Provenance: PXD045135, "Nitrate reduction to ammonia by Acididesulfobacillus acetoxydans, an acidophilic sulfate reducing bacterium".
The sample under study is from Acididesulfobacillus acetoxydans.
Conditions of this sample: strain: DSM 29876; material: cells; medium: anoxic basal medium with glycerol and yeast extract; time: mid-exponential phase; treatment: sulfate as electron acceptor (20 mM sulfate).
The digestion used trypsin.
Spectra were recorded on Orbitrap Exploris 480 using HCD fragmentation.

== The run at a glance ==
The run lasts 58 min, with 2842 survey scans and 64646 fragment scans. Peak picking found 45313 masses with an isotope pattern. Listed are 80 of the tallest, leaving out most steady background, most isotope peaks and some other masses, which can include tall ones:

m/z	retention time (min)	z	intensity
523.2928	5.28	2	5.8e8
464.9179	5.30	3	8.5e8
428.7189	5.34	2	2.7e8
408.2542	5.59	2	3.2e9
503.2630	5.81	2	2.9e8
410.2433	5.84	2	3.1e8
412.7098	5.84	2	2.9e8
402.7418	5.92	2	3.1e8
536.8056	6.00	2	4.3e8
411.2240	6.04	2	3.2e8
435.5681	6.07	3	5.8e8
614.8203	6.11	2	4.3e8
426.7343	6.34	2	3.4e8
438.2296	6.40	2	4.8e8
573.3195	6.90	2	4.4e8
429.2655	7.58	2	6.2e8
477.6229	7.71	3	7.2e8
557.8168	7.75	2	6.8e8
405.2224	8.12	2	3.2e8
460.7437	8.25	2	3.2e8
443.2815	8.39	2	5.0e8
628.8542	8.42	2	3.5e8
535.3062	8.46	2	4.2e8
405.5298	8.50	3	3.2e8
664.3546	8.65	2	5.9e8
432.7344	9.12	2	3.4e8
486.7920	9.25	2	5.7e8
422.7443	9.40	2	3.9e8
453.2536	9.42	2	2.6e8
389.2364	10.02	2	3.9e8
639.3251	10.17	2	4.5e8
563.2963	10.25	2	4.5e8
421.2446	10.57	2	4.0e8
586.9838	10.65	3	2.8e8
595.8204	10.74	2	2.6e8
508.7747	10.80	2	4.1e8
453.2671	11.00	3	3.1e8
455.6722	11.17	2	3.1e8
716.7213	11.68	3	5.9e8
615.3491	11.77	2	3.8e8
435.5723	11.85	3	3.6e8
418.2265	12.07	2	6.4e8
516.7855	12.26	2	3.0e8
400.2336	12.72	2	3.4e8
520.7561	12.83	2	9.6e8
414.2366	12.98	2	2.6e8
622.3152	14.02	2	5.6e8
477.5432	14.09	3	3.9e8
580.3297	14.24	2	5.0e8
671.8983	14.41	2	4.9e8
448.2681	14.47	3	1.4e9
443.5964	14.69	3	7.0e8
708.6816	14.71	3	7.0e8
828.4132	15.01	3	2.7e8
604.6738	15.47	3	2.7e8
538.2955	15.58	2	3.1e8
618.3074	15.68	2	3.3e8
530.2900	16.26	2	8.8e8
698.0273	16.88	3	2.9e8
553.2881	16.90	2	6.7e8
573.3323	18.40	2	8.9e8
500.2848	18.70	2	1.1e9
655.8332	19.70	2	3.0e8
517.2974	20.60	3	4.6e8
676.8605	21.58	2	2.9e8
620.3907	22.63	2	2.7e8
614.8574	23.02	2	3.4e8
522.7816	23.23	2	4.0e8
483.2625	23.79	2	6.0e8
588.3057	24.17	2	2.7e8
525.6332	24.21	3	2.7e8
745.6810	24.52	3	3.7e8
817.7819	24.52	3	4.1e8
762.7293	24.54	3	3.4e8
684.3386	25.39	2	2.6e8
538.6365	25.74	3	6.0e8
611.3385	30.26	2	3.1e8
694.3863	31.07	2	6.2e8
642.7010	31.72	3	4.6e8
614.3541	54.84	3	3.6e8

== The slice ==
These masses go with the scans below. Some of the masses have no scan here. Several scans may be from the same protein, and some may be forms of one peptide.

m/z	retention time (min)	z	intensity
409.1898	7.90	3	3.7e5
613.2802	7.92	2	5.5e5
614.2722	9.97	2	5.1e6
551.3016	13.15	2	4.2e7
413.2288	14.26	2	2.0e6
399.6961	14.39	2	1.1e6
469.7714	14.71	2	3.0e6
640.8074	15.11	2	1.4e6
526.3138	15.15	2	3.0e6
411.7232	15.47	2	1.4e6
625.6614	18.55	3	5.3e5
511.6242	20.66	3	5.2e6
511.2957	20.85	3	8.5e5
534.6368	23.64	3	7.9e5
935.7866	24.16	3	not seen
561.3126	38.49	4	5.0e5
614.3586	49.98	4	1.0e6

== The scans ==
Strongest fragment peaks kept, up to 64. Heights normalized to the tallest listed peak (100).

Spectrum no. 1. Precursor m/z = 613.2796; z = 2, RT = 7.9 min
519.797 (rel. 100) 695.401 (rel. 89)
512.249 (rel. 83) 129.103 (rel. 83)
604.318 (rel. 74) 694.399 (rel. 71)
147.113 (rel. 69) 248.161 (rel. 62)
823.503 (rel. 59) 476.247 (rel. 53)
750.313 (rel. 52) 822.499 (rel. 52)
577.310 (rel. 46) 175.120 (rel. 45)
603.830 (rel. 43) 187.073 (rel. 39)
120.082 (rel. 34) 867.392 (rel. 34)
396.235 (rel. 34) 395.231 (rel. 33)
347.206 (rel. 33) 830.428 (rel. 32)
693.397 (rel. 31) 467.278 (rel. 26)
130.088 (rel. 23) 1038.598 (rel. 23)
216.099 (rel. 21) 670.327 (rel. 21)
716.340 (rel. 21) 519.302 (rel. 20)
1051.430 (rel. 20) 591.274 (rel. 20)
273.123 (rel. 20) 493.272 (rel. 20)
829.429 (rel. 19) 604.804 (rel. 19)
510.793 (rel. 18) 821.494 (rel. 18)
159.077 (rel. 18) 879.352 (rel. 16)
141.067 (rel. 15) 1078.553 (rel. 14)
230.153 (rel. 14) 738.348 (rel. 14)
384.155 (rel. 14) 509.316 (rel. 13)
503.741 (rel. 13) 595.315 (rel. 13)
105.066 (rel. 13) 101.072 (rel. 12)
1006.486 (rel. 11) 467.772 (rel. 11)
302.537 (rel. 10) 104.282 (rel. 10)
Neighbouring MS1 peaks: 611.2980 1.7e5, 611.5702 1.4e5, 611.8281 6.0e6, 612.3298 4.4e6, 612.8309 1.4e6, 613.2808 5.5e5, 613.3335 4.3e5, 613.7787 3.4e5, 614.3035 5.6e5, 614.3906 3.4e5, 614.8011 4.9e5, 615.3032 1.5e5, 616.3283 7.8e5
Fragment assignments:
- 175.120: y_1
- 347.206: y_3
- 476.247: y_4
- 591.274: y_5
- 738.348: y_6
- 867.392: y_7
- 512.249: y_8++
- 750.313: b_6
- 879.352: b_7
- 1051.430: b_9
- 503.741: y_8-NH3++
- 120.082: immonium F
Suggested sequence: SDREFDETAR
Estimated probability: 99%
Source protein: TIGR02678 family protein (DEACI_0470, A0A8S0W809)

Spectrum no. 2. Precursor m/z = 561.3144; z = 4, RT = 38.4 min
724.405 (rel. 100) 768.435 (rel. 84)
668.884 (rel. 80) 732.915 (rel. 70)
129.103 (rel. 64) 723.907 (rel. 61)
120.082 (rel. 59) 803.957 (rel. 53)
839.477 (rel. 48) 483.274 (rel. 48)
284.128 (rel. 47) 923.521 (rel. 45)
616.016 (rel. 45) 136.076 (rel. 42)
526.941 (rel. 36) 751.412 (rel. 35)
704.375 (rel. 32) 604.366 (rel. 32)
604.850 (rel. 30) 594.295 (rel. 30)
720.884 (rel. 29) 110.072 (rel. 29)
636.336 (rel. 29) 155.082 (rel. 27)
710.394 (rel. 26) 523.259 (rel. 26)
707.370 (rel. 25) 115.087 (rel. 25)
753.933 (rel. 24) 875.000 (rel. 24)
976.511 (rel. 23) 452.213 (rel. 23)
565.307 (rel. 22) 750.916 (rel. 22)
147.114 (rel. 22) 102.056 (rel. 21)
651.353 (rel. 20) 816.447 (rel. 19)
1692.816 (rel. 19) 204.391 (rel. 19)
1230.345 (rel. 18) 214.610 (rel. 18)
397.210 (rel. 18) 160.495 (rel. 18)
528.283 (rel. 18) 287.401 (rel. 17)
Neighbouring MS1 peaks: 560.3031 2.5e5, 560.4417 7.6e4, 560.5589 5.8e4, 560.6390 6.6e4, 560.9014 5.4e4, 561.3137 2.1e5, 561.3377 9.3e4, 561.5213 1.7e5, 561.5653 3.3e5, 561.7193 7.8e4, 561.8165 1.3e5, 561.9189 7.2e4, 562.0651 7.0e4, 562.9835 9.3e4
Fragment assignments:
- 147.114: y_1
- 839.477: y_7
- 604.366: y_10++
- 668.884: y_11++
- 732.915: y_12++
- 768.435: y_13++
- 803.957: y_14++
- 875.000: y_16++
- 923.521: y_17++
- 616.016: y_17+++
- 710.394: y_20+++
- 397.210: b_4
- 565.307: b_6
- 636.336: b_7
- 707.370: b_8
- 129.103: y_1-H2O
- 723.907: y_12-H2O++
- 724.405: y_12-NH3++
- 155.082: internal PG
- 284.128: internal PGE
- 523.259: internal PGEPAA
- 102.056: immonium E
- 110.072: immonium H
Suggested sequence: IPGEPAAAAQELVRLLHEEAK
Estimated probability: 99%
Source protein: Electron transfer flavoprotein subunit beta (DEACI_0459, A0A8S0X370)

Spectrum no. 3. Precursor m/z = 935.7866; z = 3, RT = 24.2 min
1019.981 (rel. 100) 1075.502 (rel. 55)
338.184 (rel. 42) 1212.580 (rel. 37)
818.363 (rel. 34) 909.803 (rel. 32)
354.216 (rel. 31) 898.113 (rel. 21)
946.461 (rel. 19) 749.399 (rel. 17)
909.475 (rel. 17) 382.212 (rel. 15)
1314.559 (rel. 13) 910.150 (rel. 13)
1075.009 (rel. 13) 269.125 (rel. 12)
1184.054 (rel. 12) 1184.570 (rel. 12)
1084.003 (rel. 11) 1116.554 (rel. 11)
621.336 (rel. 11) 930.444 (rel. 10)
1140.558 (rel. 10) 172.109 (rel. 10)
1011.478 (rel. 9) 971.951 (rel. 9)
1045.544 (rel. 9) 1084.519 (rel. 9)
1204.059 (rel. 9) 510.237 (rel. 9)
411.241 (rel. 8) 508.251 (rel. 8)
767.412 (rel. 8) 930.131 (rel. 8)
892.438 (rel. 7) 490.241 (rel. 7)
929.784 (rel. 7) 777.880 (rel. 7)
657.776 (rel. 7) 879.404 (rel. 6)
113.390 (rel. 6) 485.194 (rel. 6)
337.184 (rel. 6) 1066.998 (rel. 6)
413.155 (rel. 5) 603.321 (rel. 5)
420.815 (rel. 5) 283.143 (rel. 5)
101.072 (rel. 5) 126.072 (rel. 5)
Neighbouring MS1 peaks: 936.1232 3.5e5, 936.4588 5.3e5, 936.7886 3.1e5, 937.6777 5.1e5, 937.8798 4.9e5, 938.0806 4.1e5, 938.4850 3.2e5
Fragment assignments:
- 338.184: y_2
- 510.237: y_4
- 818.363: y_8
- 946.461: y_9
- 1045.544: y_10
- 1116.554: y_11
- 777.880: y_14++
- 1019.981: y_19++
- 1084.003: y_20++
- 1140.558: y_21++
- 1184.054: y_22++
- 1212.580: y_23++
- 269.125: b_4
- 382.212: b_5
- 767.412: b_9
- 1011.478: y_19-NH3++
- 1075.009: y_20-H2O++
- 1075.502: y_20-NH3++
- 1204.059: y_23-NH3++
- 508.251: b_7-H2O
- 621.336: b_8-H2O
- 749.399: b_9-H2O
- 354.216: a_5
- 929.784: precursor-H2O+++
- 930.131: precursor-NH3+++
- 283.143: internal QPG
- 101.072: immonium Q
Suggested sequence: GGPGLGSIQPGQSDYFQAVKGGGHGDYR
Estimated probability: 90%
Source protein: Ketoisovalerate oxidoreductase subunit VorB (DEACI_2534, A0A8S0W3Y4)

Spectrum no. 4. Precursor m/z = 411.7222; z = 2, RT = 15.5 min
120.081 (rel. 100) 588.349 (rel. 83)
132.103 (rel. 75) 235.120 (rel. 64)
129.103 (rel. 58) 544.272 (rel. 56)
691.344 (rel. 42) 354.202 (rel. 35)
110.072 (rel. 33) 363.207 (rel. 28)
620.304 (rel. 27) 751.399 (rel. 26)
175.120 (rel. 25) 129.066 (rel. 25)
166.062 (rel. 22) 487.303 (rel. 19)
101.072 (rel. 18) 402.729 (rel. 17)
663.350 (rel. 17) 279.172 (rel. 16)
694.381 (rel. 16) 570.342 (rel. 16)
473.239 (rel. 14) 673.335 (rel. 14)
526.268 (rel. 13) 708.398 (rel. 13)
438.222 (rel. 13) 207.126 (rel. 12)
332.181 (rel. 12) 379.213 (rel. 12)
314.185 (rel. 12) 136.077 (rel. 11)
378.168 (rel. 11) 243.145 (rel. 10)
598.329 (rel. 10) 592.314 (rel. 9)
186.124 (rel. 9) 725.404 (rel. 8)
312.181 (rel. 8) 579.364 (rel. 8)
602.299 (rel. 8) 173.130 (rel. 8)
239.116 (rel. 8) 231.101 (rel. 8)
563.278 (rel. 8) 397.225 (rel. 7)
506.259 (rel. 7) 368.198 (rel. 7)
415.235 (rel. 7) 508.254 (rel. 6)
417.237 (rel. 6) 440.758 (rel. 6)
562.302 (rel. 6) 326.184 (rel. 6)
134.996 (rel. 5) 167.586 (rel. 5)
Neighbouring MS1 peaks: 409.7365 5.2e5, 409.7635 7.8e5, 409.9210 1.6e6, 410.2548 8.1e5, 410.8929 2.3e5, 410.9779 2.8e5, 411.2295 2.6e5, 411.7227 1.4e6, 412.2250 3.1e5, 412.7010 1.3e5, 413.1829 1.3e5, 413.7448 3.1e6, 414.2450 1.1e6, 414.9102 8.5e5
Fragment assignments:
- 132.103: y_1
- 279.172: y_2
- 694.381: y_6
- 751.399: y_7
- 129.066: b_2
- 314.185: b_4
- 415.235: b_5
- 544.272: b_6
- 691.344: b_7
- 397.225: b_5-H2O
- 526.268: b_6-H2O
- 673.335: b_7-H2O
- 101.072: a_2
- 663.350: a_7
- 243.145: internal GGK
- 378.168: internal TEF
- 120.081: immonium F
Suggested sequence: AGGKTEFI
Estimated probability: 99%
Source protein: Ribonuclease HII (rnhB, A0A8S0Y427)

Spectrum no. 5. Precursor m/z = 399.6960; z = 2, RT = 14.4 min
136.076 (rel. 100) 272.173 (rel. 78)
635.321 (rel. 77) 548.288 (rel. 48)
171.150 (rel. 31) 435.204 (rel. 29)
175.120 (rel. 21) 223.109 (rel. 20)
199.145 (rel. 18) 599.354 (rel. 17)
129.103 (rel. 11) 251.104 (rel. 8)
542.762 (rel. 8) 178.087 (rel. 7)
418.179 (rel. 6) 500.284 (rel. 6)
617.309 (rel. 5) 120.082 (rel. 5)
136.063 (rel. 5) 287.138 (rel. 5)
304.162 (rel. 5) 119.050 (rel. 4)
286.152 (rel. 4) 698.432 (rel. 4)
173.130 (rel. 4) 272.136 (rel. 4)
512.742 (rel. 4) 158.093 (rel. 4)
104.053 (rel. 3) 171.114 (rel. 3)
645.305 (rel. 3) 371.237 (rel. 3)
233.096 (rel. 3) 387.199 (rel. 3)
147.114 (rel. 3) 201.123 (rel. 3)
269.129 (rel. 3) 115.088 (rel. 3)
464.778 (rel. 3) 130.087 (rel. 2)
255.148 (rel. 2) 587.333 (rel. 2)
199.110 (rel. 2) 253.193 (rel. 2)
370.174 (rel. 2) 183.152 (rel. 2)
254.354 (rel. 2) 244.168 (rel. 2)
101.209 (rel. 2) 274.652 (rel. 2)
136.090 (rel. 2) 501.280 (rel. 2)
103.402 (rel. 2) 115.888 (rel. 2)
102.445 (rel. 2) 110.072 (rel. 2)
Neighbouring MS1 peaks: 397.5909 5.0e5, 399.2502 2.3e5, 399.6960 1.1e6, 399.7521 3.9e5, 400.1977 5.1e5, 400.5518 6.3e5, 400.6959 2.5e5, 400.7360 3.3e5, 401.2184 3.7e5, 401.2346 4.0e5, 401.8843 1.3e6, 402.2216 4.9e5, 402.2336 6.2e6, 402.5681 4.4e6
Fragment assignments: no assignments
Suggested sequence: unassigned

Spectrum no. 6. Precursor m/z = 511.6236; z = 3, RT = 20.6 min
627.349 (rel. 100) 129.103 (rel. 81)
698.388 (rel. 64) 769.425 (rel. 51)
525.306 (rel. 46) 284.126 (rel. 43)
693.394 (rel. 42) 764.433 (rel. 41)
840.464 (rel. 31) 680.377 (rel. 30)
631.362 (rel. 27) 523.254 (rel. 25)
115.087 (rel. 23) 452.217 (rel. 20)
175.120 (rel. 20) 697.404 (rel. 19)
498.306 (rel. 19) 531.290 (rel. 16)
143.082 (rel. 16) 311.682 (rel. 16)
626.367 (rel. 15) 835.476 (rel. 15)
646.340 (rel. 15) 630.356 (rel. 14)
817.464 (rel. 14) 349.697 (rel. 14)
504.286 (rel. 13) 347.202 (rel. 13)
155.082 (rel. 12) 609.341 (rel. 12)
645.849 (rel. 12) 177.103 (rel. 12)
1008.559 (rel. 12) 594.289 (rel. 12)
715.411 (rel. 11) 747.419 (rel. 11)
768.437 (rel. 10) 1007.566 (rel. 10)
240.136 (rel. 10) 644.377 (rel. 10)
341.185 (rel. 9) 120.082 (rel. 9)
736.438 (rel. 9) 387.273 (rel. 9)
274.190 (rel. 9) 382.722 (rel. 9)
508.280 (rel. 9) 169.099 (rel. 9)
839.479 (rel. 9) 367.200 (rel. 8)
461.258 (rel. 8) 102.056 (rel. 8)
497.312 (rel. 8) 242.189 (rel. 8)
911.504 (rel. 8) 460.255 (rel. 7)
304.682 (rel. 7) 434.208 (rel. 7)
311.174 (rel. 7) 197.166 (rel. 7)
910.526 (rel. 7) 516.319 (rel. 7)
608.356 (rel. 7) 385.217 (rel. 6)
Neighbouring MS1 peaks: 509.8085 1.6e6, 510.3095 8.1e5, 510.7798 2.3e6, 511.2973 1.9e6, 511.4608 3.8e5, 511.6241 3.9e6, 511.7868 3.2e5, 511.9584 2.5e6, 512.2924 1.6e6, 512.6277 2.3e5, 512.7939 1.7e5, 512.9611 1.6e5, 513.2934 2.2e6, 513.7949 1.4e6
Fragment assignments:
- 175.120: y_1
- 274.190: y_2
- 387.273: y_3
- 516.319: y_4
- 627.349: y_5
- 698.388: y_6
- 349.697: y_6++
- 769.425: y_7
- 385.217: y_7++
- 840.464: y_8
- 911.504: y_9
- 1008.559: y_10
- 646.340: y_13++
- 242.189: b_2
- 525.306: b_5
- 311.682: b_6++
- 693.394: b_7
- 347.202: b_7++
- 764.433: b_8
- 382.722: b_8++
- 835.476: b_9
- 498.306: y_4-H2O
- 609.341: y_5-H2O
- 680.377: y_6-H2O
- 341.185: y_6-NH3++
- 508.280: b_5-NH3
- 747.419: b_8-NH3
- 817.464: b_9-H2O
- 497.312: a_5
- 736.438: a_8
- 115.087: internal AA-CO
- 143.082: internal AA
- 155.082: internal PG
- 169.099: internal PA
- 240.136: internal PAA
- 284.126: internal PGE
- 311.174: internal PAAA
- 452.217: internal PGEPA
- 523.254: internal PGEPAA
- 102.056: immonium E
Suggested sequence: KIPGEPAAAAQ(-nh3)ELVR
Estimated probability: 70%
Other contenders: none of these (30%)
Source protein: Electron transfer flavoprotein subunit beta (DEACI_0459, A0A8S0X370), if the peptide is right

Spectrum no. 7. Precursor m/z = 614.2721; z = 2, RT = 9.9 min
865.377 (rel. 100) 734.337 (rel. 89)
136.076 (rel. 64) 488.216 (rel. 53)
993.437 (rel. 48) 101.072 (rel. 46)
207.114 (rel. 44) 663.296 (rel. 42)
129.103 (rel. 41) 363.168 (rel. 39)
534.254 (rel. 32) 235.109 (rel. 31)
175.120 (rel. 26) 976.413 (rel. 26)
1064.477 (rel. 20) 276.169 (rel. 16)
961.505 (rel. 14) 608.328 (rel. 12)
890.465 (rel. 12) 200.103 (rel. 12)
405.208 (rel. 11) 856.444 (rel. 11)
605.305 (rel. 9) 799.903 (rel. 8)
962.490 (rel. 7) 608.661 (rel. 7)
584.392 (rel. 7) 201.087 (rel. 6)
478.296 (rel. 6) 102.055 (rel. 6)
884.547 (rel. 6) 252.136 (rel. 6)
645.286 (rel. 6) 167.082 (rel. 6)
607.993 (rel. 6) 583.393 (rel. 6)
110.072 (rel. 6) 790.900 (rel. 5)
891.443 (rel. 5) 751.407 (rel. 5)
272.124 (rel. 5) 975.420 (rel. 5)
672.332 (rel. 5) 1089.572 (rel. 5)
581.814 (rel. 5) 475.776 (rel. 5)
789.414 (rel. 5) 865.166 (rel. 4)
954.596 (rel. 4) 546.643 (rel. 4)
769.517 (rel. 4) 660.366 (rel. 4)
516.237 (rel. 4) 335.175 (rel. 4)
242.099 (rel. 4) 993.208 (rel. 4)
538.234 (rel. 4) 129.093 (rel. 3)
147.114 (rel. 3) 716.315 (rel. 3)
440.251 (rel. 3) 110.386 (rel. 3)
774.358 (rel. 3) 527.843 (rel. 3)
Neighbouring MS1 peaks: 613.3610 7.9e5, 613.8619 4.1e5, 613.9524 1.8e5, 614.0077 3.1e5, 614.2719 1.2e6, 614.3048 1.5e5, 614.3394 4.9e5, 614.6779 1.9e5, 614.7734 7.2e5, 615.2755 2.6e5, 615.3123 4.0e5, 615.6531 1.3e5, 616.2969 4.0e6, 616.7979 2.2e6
Fragment assignments:
- 175.120: y_1
- 276.169: y_2
- 405.208: y_3
- 534.254: y_4
- 663.296: y_5
- 734.337: y_6
- 865.377: y_7
- 993.437: y_8
- 1064.477: y_9
- 235.109: b_2
- 363.168: b_3
- 645.286: y_5-H2O
- 975.420: y_8-H2O
- 976.413: y_8-NH3
- 488.216: y_8-H2O++
- 207.114: a_2
- 335.175: a_3
- 200.103: internal AQ
- 201.087: internal AE
- 101.072: immonium Q
- 102.055: immonium E
- 136.076: immonium Y
Suggested sequence: YAQMAEEETR
Estimated probability: 99%
Source protein: Ketoisovalerate oxidoreductase subunit VorB (DEACI_2534, A0A8S0W3Y4)

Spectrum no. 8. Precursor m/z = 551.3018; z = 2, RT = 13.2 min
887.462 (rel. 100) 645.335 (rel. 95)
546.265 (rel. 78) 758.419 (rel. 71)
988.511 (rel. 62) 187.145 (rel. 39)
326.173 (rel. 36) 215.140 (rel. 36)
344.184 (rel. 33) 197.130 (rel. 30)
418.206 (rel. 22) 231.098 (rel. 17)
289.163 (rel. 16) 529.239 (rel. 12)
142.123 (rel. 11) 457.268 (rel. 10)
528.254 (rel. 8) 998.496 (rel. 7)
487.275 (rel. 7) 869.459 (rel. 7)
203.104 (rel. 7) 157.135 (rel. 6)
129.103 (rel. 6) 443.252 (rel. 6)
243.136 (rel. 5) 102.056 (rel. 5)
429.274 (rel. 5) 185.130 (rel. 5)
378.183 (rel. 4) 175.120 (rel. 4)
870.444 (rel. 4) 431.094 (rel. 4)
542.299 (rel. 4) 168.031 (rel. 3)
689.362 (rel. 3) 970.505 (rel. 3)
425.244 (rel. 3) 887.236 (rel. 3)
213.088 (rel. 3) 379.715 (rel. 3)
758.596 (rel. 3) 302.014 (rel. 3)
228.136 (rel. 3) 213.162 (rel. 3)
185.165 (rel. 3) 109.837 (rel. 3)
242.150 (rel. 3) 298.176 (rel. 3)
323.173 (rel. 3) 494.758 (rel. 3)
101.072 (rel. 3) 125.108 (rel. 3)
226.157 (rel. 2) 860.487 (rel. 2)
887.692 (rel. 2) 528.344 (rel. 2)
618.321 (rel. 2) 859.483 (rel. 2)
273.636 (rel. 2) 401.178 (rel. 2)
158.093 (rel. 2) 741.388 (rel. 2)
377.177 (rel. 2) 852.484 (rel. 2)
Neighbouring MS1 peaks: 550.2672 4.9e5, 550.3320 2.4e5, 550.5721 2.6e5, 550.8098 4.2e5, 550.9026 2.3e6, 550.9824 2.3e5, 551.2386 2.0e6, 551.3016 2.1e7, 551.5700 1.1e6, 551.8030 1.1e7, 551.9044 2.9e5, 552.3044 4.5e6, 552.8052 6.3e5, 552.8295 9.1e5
Fragment assignments:
- 175.120: y_1
- 289.163: y_3
- 418.206: y_4
- 546.265: y_5
- 273.636: y_5++
- 645.335: y_6
- 323.173: y_6++
- 758.419: y_7
- 379.715: y_7++
- 887.462: y_8
- 988.511: y_9
- 494.758: y_9++
- 215.140: b_2
- 344.184: b_3
- 457.268: b_4
- 158.093: y_1-NH3
- 401.178: y_4-NH3
- 528.254: y_5-H2O
- 529.239: y_5-NH3
- 741.388: y_7-NH3
- 869.459: y_8-H2O
- 970.505: y_9-H2O
- 197.130: b_2-H2O
- 326.173: b_3-H2O
- 187.145: a_2
- 429.274: a_4
- 542.299: precursor-H2O++
- 185.165: internal LV-CO
- 203.104: internal TE-CO
- 213.088: internal TE-H2O
- 213.162: internal LV
- 228.136: internal VQ
- 231.098: internal TE
- 243.136: internal EL
- 443.252: internal TELV
- 101.072: immonium Q
- 102.056: immonium E
Suggested sequence: ITELVQEGGR
Estimated probability: 99%
Source protein: Ketoisovalerate oxidoreductase subunit VorB (DEACI_2534, A0A8S0W3Y4)

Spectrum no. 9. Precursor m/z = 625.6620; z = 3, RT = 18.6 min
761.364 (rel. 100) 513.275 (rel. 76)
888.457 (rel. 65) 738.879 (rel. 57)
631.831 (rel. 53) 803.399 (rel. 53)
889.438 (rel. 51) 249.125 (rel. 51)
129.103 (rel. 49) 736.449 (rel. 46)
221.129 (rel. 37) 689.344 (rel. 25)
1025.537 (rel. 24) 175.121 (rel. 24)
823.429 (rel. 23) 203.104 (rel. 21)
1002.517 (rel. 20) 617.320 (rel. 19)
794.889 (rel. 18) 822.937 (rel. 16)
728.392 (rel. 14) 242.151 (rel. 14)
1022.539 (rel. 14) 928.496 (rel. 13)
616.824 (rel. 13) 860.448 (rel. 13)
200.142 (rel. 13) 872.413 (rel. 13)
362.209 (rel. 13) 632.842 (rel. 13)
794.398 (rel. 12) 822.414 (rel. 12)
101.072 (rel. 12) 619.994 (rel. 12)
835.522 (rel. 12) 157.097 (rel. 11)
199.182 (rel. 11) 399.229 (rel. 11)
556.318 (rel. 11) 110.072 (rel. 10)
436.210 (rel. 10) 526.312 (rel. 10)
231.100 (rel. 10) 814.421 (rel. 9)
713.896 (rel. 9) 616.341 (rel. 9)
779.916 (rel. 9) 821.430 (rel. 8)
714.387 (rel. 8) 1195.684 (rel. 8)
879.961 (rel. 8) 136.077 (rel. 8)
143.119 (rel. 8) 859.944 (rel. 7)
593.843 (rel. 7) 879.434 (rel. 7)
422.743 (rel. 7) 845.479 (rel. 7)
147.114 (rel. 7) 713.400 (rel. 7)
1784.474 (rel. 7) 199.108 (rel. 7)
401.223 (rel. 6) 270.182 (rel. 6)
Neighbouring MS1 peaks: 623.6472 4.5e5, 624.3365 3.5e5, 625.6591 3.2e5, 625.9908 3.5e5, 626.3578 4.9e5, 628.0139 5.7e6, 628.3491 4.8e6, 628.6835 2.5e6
Fragment assignments:
- 175.121: y_1
- 631.831: y_10++
- 689.344: y_11++
- 738.879: y_12++
- 803.399: y_13++
- 859.944: y_14++
- 888.457: y_15++
- 157.097: b_2
- 270.182: b_3
- 399.229: b_4
- 794.398: y_13-H2O++
- 794.889: y_13-NH3++
- 129.103: a_2
- 619.994: precursor-NH3+++
- 136.077: immonium Y
- 860.448: y_14++ iso1
Suggested sequence: VGLEVDYRPGEEEKVR
Estimated probability: 90%
Source protein: Histidinol-phosphatase (DEACI_0229, A0A8S0Y090)

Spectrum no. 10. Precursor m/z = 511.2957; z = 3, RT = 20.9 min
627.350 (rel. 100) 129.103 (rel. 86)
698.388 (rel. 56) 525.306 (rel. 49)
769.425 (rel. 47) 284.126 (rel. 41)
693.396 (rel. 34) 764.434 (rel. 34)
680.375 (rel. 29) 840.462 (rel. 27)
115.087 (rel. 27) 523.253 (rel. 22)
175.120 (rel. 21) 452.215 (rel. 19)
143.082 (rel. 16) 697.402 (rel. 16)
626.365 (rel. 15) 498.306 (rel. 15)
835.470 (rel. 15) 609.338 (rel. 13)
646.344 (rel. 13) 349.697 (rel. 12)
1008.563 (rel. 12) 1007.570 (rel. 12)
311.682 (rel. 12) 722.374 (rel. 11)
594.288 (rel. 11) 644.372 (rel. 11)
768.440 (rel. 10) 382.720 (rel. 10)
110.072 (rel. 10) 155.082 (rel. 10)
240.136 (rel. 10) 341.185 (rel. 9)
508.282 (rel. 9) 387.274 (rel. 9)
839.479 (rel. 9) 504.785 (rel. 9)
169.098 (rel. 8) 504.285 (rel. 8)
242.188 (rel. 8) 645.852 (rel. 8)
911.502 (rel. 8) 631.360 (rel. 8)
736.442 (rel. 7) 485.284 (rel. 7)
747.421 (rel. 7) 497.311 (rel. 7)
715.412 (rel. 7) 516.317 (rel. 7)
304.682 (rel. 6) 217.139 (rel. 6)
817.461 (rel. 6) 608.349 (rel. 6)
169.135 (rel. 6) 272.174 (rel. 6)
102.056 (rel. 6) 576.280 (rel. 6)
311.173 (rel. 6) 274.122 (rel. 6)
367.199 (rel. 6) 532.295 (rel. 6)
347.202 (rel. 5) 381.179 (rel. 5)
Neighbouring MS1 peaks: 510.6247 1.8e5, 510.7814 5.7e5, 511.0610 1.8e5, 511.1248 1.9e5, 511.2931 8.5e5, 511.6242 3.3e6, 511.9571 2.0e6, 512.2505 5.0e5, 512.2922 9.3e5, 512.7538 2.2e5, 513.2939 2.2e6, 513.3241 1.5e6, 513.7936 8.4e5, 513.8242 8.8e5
Fragment assignments: no assignments
Suggested sequence: no reliable match

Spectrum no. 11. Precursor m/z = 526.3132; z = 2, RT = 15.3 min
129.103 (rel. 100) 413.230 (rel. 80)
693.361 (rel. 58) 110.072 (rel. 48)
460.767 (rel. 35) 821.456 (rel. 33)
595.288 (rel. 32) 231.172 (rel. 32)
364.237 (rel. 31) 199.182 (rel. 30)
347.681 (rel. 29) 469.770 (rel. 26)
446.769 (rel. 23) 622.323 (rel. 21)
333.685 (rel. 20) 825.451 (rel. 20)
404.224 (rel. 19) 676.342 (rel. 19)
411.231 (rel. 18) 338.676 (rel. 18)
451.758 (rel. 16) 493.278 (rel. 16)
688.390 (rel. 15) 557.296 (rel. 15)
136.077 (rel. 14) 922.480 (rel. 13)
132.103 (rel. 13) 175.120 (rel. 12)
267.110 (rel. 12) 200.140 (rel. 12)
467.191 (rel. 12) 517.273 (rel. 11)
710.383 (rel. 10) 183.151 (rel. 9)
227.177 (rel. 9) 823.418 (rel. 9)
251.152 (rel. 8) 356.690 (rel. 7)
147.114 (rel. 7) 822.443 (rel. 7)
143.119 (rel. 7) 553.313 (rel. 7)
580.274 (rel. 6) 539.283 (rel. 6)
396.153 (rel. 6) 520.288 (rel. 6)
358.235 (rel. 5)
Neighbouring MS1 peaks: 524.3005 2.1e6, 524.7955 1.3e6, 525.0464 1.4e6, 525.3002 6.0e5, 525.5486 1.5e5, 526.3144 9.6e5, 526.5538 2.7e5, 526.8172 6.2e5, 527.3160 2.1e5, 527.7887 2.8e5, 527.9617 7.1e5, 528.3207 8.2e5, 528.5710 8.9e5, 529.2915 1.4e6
Fragment assignments:
- 132.103: y_1
- 231.172: y_2
- 688.390: y_6
- 825.451: y_7
- 413.230: y_7++
- 469.770: y_8++
- 227.177: b_2
- 364.237: b_3
- 493.278: b_4
- 622.323: b_5
- 693.361: b_6
- 821.456: b_7
- 411.231: b_7++
- 460.767: b_8++
- 404.224: y_7-H2O++
- 451.758: b_8-H2O++
- 199.182: a_2
- 200.140: internal AK
- 251.152: internal LH
- 267.110: internal HE
- 396.153: internal HEE
- 467.191: internal HEEA
- 110.072: immonium H
Suggested sequence: LLHEEAKVL
Estimated probability: 99%
Source protein: Electron transfer flavoprotein subunit beta (DEACI_0459, A0A8S0X370)

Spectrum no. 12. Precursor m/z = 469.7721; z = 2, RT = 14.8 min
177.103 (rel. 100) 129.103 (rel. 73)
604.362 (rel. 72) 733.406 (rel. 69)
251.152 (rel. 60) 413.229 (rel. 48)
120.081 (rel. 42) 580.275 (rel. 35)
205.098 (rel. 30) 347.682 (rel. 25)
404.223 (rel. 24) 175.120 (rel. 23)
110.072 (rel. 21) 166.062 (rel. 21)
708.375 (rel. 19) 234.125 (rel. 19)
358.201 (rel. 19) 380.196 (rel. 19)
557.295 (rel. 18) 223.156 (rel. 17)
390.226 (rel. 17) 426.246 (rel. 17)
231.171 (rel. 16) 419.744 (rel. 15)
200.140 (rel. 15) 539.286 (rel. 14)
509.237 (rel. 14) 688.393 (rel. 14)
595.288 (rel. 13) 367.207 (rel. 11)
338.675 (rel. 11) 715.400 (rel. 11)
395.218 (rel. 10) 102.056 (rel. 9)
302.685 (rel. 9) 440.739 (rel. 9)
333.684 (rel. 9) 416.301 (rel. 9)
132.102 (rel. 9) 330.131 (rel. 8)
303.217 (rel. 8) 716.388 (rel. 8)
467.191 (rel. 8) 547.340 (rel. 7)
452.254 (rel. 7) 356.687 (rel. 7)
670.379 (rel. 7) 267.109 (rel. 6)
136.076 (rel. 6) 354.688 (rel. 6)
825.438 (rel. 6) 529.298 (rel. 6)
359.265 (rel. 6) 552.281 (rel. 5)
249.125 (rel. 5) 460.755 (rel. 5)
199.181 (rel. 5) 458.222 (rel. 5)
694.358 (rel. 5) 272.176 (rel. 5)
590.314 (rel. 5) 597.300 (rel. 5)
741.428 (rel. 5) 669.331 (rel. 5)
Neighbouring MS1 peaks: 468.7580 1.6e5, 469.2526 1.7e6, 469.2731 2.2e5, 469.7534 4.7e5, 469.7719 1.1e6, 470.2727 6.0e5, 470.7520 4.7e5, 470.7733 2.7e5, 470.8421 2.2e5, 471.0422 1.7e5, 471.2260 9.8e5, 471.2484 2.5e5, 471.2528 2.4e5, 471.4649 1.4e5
Relative to scan 11, this peptide measures about 113.08 Da lighter. Shared peaks include that scan's y_1, y_2, y_6 and y_7++. Shifted by that mass: scan 11's b_3 to 251.152 (b_2 here), b_4 to 380.196 (b_3 here), b_5 to 509.237 (b_4 here), b_6 to 580.275 (b_5 here), b_7 to 708.375 (b_6 here).
Fragment assignments:
- 132.102: y_1
- 231.171: y_2
- 359.265: y_3
- 688.393: y_6
- 413.229: y_7++
- 251.152: b_2
- 380.196: b_3
- 509.237: b_4
- 580.275: b_5
- 708.375: b_6
- 354.688: b_6++
- 404.223: b_7++
- 670.379: y_6-H2O
- 395.218: b_7-H2O++
- 223.156: a_2
- 552.281: a_5
- 330.131: internal EEA
- 467.191: internal HEEA
- 102.056: immonium E
- 110.072: immonium H
Suggested sequence: LHEEAKVL
Estimated probability: 99%
Source protein: Electron transfer flavoprotein subunit beta (DEACI_0459, A0A8S0X370)

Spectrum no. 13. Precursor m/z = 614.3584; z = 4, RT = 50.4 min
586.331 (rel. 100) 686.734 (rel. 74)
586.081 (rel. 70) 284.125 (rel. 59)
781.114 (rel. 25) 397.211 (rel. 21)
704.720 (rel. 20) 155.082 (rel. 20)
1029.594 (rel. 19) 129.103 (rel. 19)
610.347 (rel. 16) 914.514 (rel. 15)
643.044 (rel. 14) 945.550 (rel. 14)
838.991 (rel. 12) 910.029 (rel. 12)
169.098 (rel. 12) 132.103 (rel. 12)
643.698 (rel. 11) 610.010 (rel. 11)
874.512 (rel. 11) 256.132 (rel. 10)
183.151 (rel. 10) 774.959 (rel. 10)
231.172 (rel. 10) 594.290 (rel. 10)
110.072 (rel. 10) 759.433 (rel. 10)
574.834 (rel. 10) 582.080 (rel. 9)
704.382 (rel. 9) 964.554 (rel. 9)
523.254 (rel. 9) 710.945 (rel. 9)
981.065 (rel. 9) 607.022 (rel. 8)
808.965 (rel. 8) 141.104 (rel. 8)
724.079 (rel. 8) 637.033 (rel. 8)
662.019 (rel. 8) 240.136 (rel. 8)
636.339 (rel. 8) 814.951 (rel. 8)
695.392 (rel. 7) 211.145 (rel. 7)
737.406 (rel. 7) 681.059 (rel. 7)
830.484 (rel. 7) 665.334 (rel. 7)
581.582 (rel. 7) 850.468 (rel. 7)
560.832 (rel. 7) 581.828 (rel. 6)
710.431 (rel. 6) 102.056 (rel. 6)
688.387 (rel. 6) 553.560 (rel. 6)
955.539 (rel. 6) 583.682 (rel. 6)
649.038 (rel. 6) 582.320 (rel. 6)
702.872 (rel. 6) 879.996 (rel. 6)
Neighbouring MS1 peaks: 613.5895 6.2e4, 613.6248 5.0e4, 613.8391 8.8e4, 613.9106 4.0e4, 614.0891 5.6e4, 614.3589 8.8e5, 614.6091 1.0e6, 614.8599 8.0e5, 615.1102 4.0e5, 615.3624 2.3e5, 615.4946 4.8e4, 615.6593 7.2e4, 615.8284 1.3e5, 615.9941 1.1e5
Compared with scan 2, this peptide measures about 212.18 Da heavier. Recurring here: scan 2's b_4 and b_7. Moved by the same mass, divided by the ion's charge: scan 2's y_11++ to 774.959 (y_13++ here), y_12++ to 838.991 (y_14++ here), y_13++ to 874.512 (y_15++ here), y_14++ to 910.029 (y_16++ here), y_17++ to 1029.594 (y_19++ here).
Fragment assignments:
- 132.103: y_1
- 231.172: y_2
- 688.387: y_6
- 774.959: y_13++
- 838.991: y_14++
- 874.512: y_15++
- 910.029: y_16++
- 607.022: y_16+++
- 945.550: y_17++
- 981.065: y_18++
- 1029.594: y_19++
- 686.734: y_19+++
- 781.114: y_22+++
- 586.081: y_22++++
- 211.145: b_2
- 397.211: b_4
- 636.339: b_7
- 830.484: y_14-NH3++
- 183.151: a_2
- 240.136: internal PAA
- 284.125: internal PGE
- 523.254: internal PGEPAA
- 102.056: immonium E
- 110.072: immonium H
- 586.331: y_22++++ iso1
Suggested sequence: IPGEPAAAAQELVRLLHEEAKVL
Estimated probability: 90%
Source protein: Electron transfer flavoprotein subunit beta (DEACI_0459, A0A8S0X370)

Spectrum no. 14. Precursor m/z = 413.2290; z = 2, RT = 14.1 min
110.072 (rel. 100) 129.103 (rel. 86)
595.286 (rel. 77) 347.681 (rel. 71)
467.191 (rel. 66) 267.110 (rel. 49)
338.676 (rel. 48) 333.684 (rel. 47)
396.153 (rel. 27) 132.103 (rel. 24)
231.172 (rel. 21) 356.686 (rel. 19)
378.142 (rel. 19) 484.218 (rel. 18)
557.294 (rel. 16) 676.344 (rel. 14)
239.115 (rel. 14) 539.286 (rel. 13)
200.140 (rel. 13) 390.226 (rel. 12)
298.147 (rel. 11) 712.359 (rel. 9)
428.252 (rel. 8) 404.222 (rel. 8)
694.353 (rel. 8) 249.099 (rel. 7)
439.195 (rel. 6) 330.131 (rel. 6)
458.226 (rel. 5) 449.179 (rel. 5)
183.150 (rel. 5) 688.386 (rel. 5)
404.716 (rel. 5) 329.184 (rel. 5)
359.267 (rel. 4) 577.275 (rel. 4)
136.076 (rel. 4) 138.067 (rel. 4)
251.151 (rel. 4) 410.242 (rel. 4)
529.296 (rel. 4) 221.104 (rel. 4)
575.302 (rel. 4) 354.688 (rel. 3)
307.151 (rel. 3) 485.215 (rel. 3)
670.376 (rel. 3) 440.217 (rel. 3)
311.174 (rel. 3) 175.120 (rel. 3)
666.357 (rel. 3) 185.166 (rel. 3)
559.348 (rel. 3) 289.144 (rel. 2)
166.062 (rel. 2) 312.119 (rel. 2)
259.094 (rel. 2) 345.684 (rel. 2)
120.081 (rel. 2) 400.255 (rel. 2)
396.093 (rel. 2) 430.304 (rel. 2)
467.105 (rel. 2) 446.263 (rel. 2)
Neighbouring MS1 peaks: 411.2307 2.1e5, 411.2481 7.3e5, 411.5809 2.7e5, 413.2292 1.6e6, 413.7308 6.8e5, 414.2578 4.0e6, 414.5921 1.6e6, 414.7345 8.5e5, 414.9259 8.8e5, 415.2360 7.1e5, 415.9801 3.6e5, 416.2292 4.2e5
Relative to scan 12, this peptide measures about 113.09 Da lighter. Recurring here: that scan's y_1, y_2, y_3 and y_6. Shifted by that mass, divided by the ion's charge: scan 12's b_3 to 267.110 (b_2 here), b_4 to 396.153 (b_3 here), b_5 to 467.191 (b_4 here), b_6 to 595.286 (b_5 here), b_6++ to 298.147 (b_5++ here).
Fragment assignments:
- 132.103: y_1
- 231.172: y_2
- 359.267: y_3
- 430.304: y_4
- 559.348: y_5
- 688.386: y_6
- 267.110: b_2
- 396.153: b_3
- 467.191: b_4
- 595.286: b_5
- 298.147: b_5++
- 694.353: b_6
- 347.681: b_6++
- 670.376: y_6-H2O
- 249.099: b_2-H2O
- 378.142: b_3-H2O
- 449.179: b_4-H2O
- 577.275: b_5-H2O
- 289.144: b_5-H2O++
- 676.344: b_6-H2O
- 338.676: b_6-H2O++
- 239.115: a_2
- 439.195: a_4
- 666.357: a_6
- 404.222: precursor-H2O++
- 404.716: precursor-NH3++
- 200.140: internal AK
- 259.094: internal EE
- 311.174: internal EAK-H2O
- 312.119: internal EEA-H2O
- 329.184: internal EAK
- 330.131: internal EEA
- 428.252: internal EAKV
- 458.226: internal EEAK
- 110.072: immonium H
Suggested sequence: HEEAKVL
Estimated probability: 99%
Source protein: Electron transfer flavoprotein subunit beta (DEACI_0459, A0A8S0X370)

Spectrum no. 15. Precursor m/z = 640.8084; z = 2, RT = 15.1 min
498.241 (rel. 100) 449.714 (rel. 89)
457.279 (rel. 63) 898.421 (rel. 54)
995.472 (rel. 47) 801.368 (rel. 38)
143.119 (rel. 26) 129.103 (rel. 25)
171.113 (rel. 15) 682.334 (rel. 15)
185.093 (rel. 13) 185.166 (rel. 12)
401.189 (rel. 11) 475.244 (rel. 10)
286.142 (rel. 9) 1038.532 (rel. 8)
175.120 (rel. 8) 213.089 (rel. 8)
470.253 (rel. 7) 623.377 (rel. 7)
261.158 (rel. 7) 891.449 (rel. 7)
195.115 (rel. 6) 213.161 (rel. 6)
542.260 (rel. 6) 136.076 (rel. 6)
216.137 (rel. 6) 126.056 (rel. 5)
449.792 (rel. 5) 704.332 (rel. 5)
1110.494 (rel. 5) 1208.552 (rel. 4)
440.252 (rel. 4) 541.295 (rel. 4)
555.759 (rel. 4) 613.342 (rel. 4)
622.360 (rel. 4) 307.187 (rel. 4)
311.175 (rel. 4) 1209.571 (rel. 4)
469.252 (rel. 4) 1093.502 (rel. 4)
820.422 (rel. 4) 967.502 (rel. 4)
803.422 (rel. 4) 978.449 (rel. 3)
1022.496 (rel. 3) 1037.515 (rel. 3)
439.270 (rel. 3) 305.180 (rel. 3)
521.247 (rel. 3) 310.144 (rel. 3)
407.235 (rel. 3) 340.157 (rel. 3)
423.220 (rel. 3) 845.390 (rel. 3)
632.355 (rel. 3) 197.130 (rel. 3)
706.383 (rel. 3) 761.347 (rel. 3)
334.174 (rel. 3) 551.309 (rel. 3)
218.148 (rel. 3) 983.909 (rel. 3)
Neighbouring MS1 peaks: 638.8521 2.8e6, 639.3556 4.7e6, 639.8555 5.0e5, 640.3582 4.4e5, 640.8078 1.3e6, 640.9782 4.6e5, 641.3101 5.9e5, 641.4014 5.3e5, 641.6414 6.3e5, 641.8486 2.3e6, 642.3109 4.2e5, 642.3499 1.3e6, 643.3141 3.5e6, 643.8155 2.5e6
Fragment assignments:
- 175.120: y_1
- 475.244: y_3
- 801.368: y_6
- 401.189: y_6++
- 898.421: y_7
- 449.714: y_7++
- 995.472: y_8
- 498.241: y_8++
- 1110.494: y_9
- 555.759: y_9++
- 1209.571: y_10
- 171.113: b_2
- 286.142: b_3
- 978.449: y_8-NH3
- 143.119: a_2
- 185.093: internal DP-CO
- 195.115: internal PP
- 213.089: internal DP
- 310.144: internal DPP
Suggested sequence: AVDPPPNDWNR
Estimated probability: 99%
Source protein: Papain cysteine protease (DEACI_0557, A0A8S0XBP0)

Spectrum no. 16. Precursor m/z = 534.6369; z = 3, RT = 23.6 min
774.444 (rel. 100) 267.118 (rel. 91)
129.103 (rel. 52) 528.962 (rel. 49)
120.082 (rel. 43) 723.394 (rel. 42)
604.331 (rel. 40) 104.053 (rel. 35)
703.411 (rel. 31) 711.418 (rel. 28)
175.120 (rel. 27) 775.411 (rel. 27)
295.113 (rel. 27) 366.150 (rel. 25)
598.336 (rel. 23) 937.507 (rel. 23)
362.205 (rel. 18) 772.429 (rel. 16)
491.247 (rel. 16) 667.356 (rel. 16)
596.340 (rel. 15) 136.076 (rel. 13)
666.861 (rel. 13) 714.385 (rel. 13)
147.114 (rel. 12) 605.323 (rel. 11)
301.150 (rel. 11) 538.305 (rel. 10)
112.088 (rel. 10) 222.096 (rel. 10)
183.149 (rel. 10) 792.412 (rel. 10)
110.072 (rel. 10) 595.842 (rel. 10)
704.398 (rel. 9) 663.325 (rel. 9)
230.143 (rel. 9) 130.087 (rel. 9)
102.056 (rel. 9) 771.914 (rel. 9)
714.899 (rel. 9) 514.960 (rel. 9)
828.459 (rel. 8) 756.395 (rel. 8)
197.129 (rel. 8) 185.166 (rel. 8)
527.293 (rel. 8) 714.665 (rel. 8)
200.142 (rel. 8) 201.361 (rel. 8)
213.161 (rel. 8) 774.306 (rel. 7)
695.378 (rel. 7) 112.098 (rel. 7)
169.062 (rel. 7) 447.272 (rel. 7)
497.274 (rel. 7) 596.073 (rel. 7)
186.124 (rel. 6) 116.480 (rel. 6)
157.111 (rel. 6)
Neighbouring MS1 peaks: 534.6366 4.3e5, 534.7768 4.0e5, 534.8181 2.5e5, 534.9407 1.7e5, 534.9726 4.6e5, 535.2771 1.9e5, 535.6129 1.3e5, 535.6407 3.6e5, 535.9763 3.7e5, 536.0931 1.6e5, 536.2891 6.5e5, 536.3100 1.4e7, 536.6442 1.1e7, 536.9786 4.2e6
Fragment assignments:
- 175.120: y_1
- 230.143: y_3++
- 792.412: y_6
- 538.305: y_9++
- 666.861: y_12++
- 723.394: y_13++
- 527.293: b_5
- 598.336: b_6
- 711.418: b_7
- 714.385: b_13++
- 157.111: y_1-H2O
- 528.962: precursor-NH3+++
- 102.056: immonium E
- 112.088: immonium R-NH3
- 120.082: immonium F
Suggested sequence: RLGAEALVGFEQRR
Estimated probability: 99%
Source protein: Histidinol-phosphatase (DEACI_0229, A0A8S0Y090)

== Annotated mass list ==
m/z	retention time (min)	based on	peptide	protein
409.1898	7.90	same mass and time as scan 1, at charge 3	SDREFDETAR	TIGR02678 family protein (A0A8S0W809)
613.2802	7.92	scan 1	SDREFDETAR	TIGR02678 family protein (A0A8S0W809)
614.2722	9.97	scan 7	YAQMAEEETR	Ketoisovalerate oxidoreductase subunit VorB (A0A8S0W3Y4)
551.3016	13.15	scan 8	ITELVQEGGR	Ketoisovalerate oxidoreductase subunit VorB (A0A8S0W3Y4)
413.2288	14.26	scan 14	HEEAKVL	Electron transfer flavoprotein subunit beta (A0A8S0X370)
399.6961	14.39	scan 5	unknown	-
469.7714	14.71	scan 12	LHEEAKVL	Electron transfer flavoprotein subunit beta (A0A8S0X370)
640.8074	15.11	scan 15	AVDPPPNDWNR	Papain cysteine protease (A0A8S0XBP0)
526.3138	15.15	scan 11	LLHEEAKVL	Electron transfer flavoprotein subunit beta (A0A8S0X370)
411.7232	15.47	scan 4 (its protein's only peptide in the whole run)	AGGKTEFI	rnhB (rests on one peptide)
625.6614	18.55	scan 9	VGLEVDYRPGEEEKVR	Histidinol-phosphatase (A0A8S0Y090)
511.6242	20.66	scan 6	KIPGEPAAAAQ(-nh3)ELVR (uncertain)	Electron transfer flavoprotein subunit beta (A0A8S0X370), if the peptide is right
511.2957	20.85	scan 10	unknown	-
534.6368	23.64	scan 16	RLGAEALVGFEQRR	Histidinol-phosphatase (A0A8S0Y090)
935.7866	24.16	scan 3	GGPGLGSIQPGQSDYFQAVKGGGHGDYR	Ketoisovalerate oxidoreductase subunit VorB (A0A8S0W3Y4)
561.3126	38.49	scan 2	IPGEPAAAAQELVRLLHEEAK	Electron transfer flavoprotein subunit beta (A0A8S0X370)
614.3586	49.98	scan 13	IPGEPAAAAQELVRLLHEEAKVL	Electron transfer flavoprotein subunit beta (A0A8S0X370)

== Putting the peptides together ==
- Scans 2, 11, 12, 13 and 14: 5 peptides of Electron transfer flavoprotein subunit beta (DEACI_0459, A0A8S0X370). These scans cover residues 235-257 of its 257 residues. Scan 6 may belong here too.
- Scans 3, 7 and 8: 3 peptides of Ketoisovalerate oxidoreductase subunit VorB (DEACI_2534, A0A8S0W3Y4). These scans cover residues 107-134, 229-238 and 345-354 of its 356 residues.
- Scans 9 and 16: 2 peptides of Histidinol-phosphatase (DEACI_0229, A0A8S0Y090). These scans cover residues 67-82 and 233-246 of its 257 residues.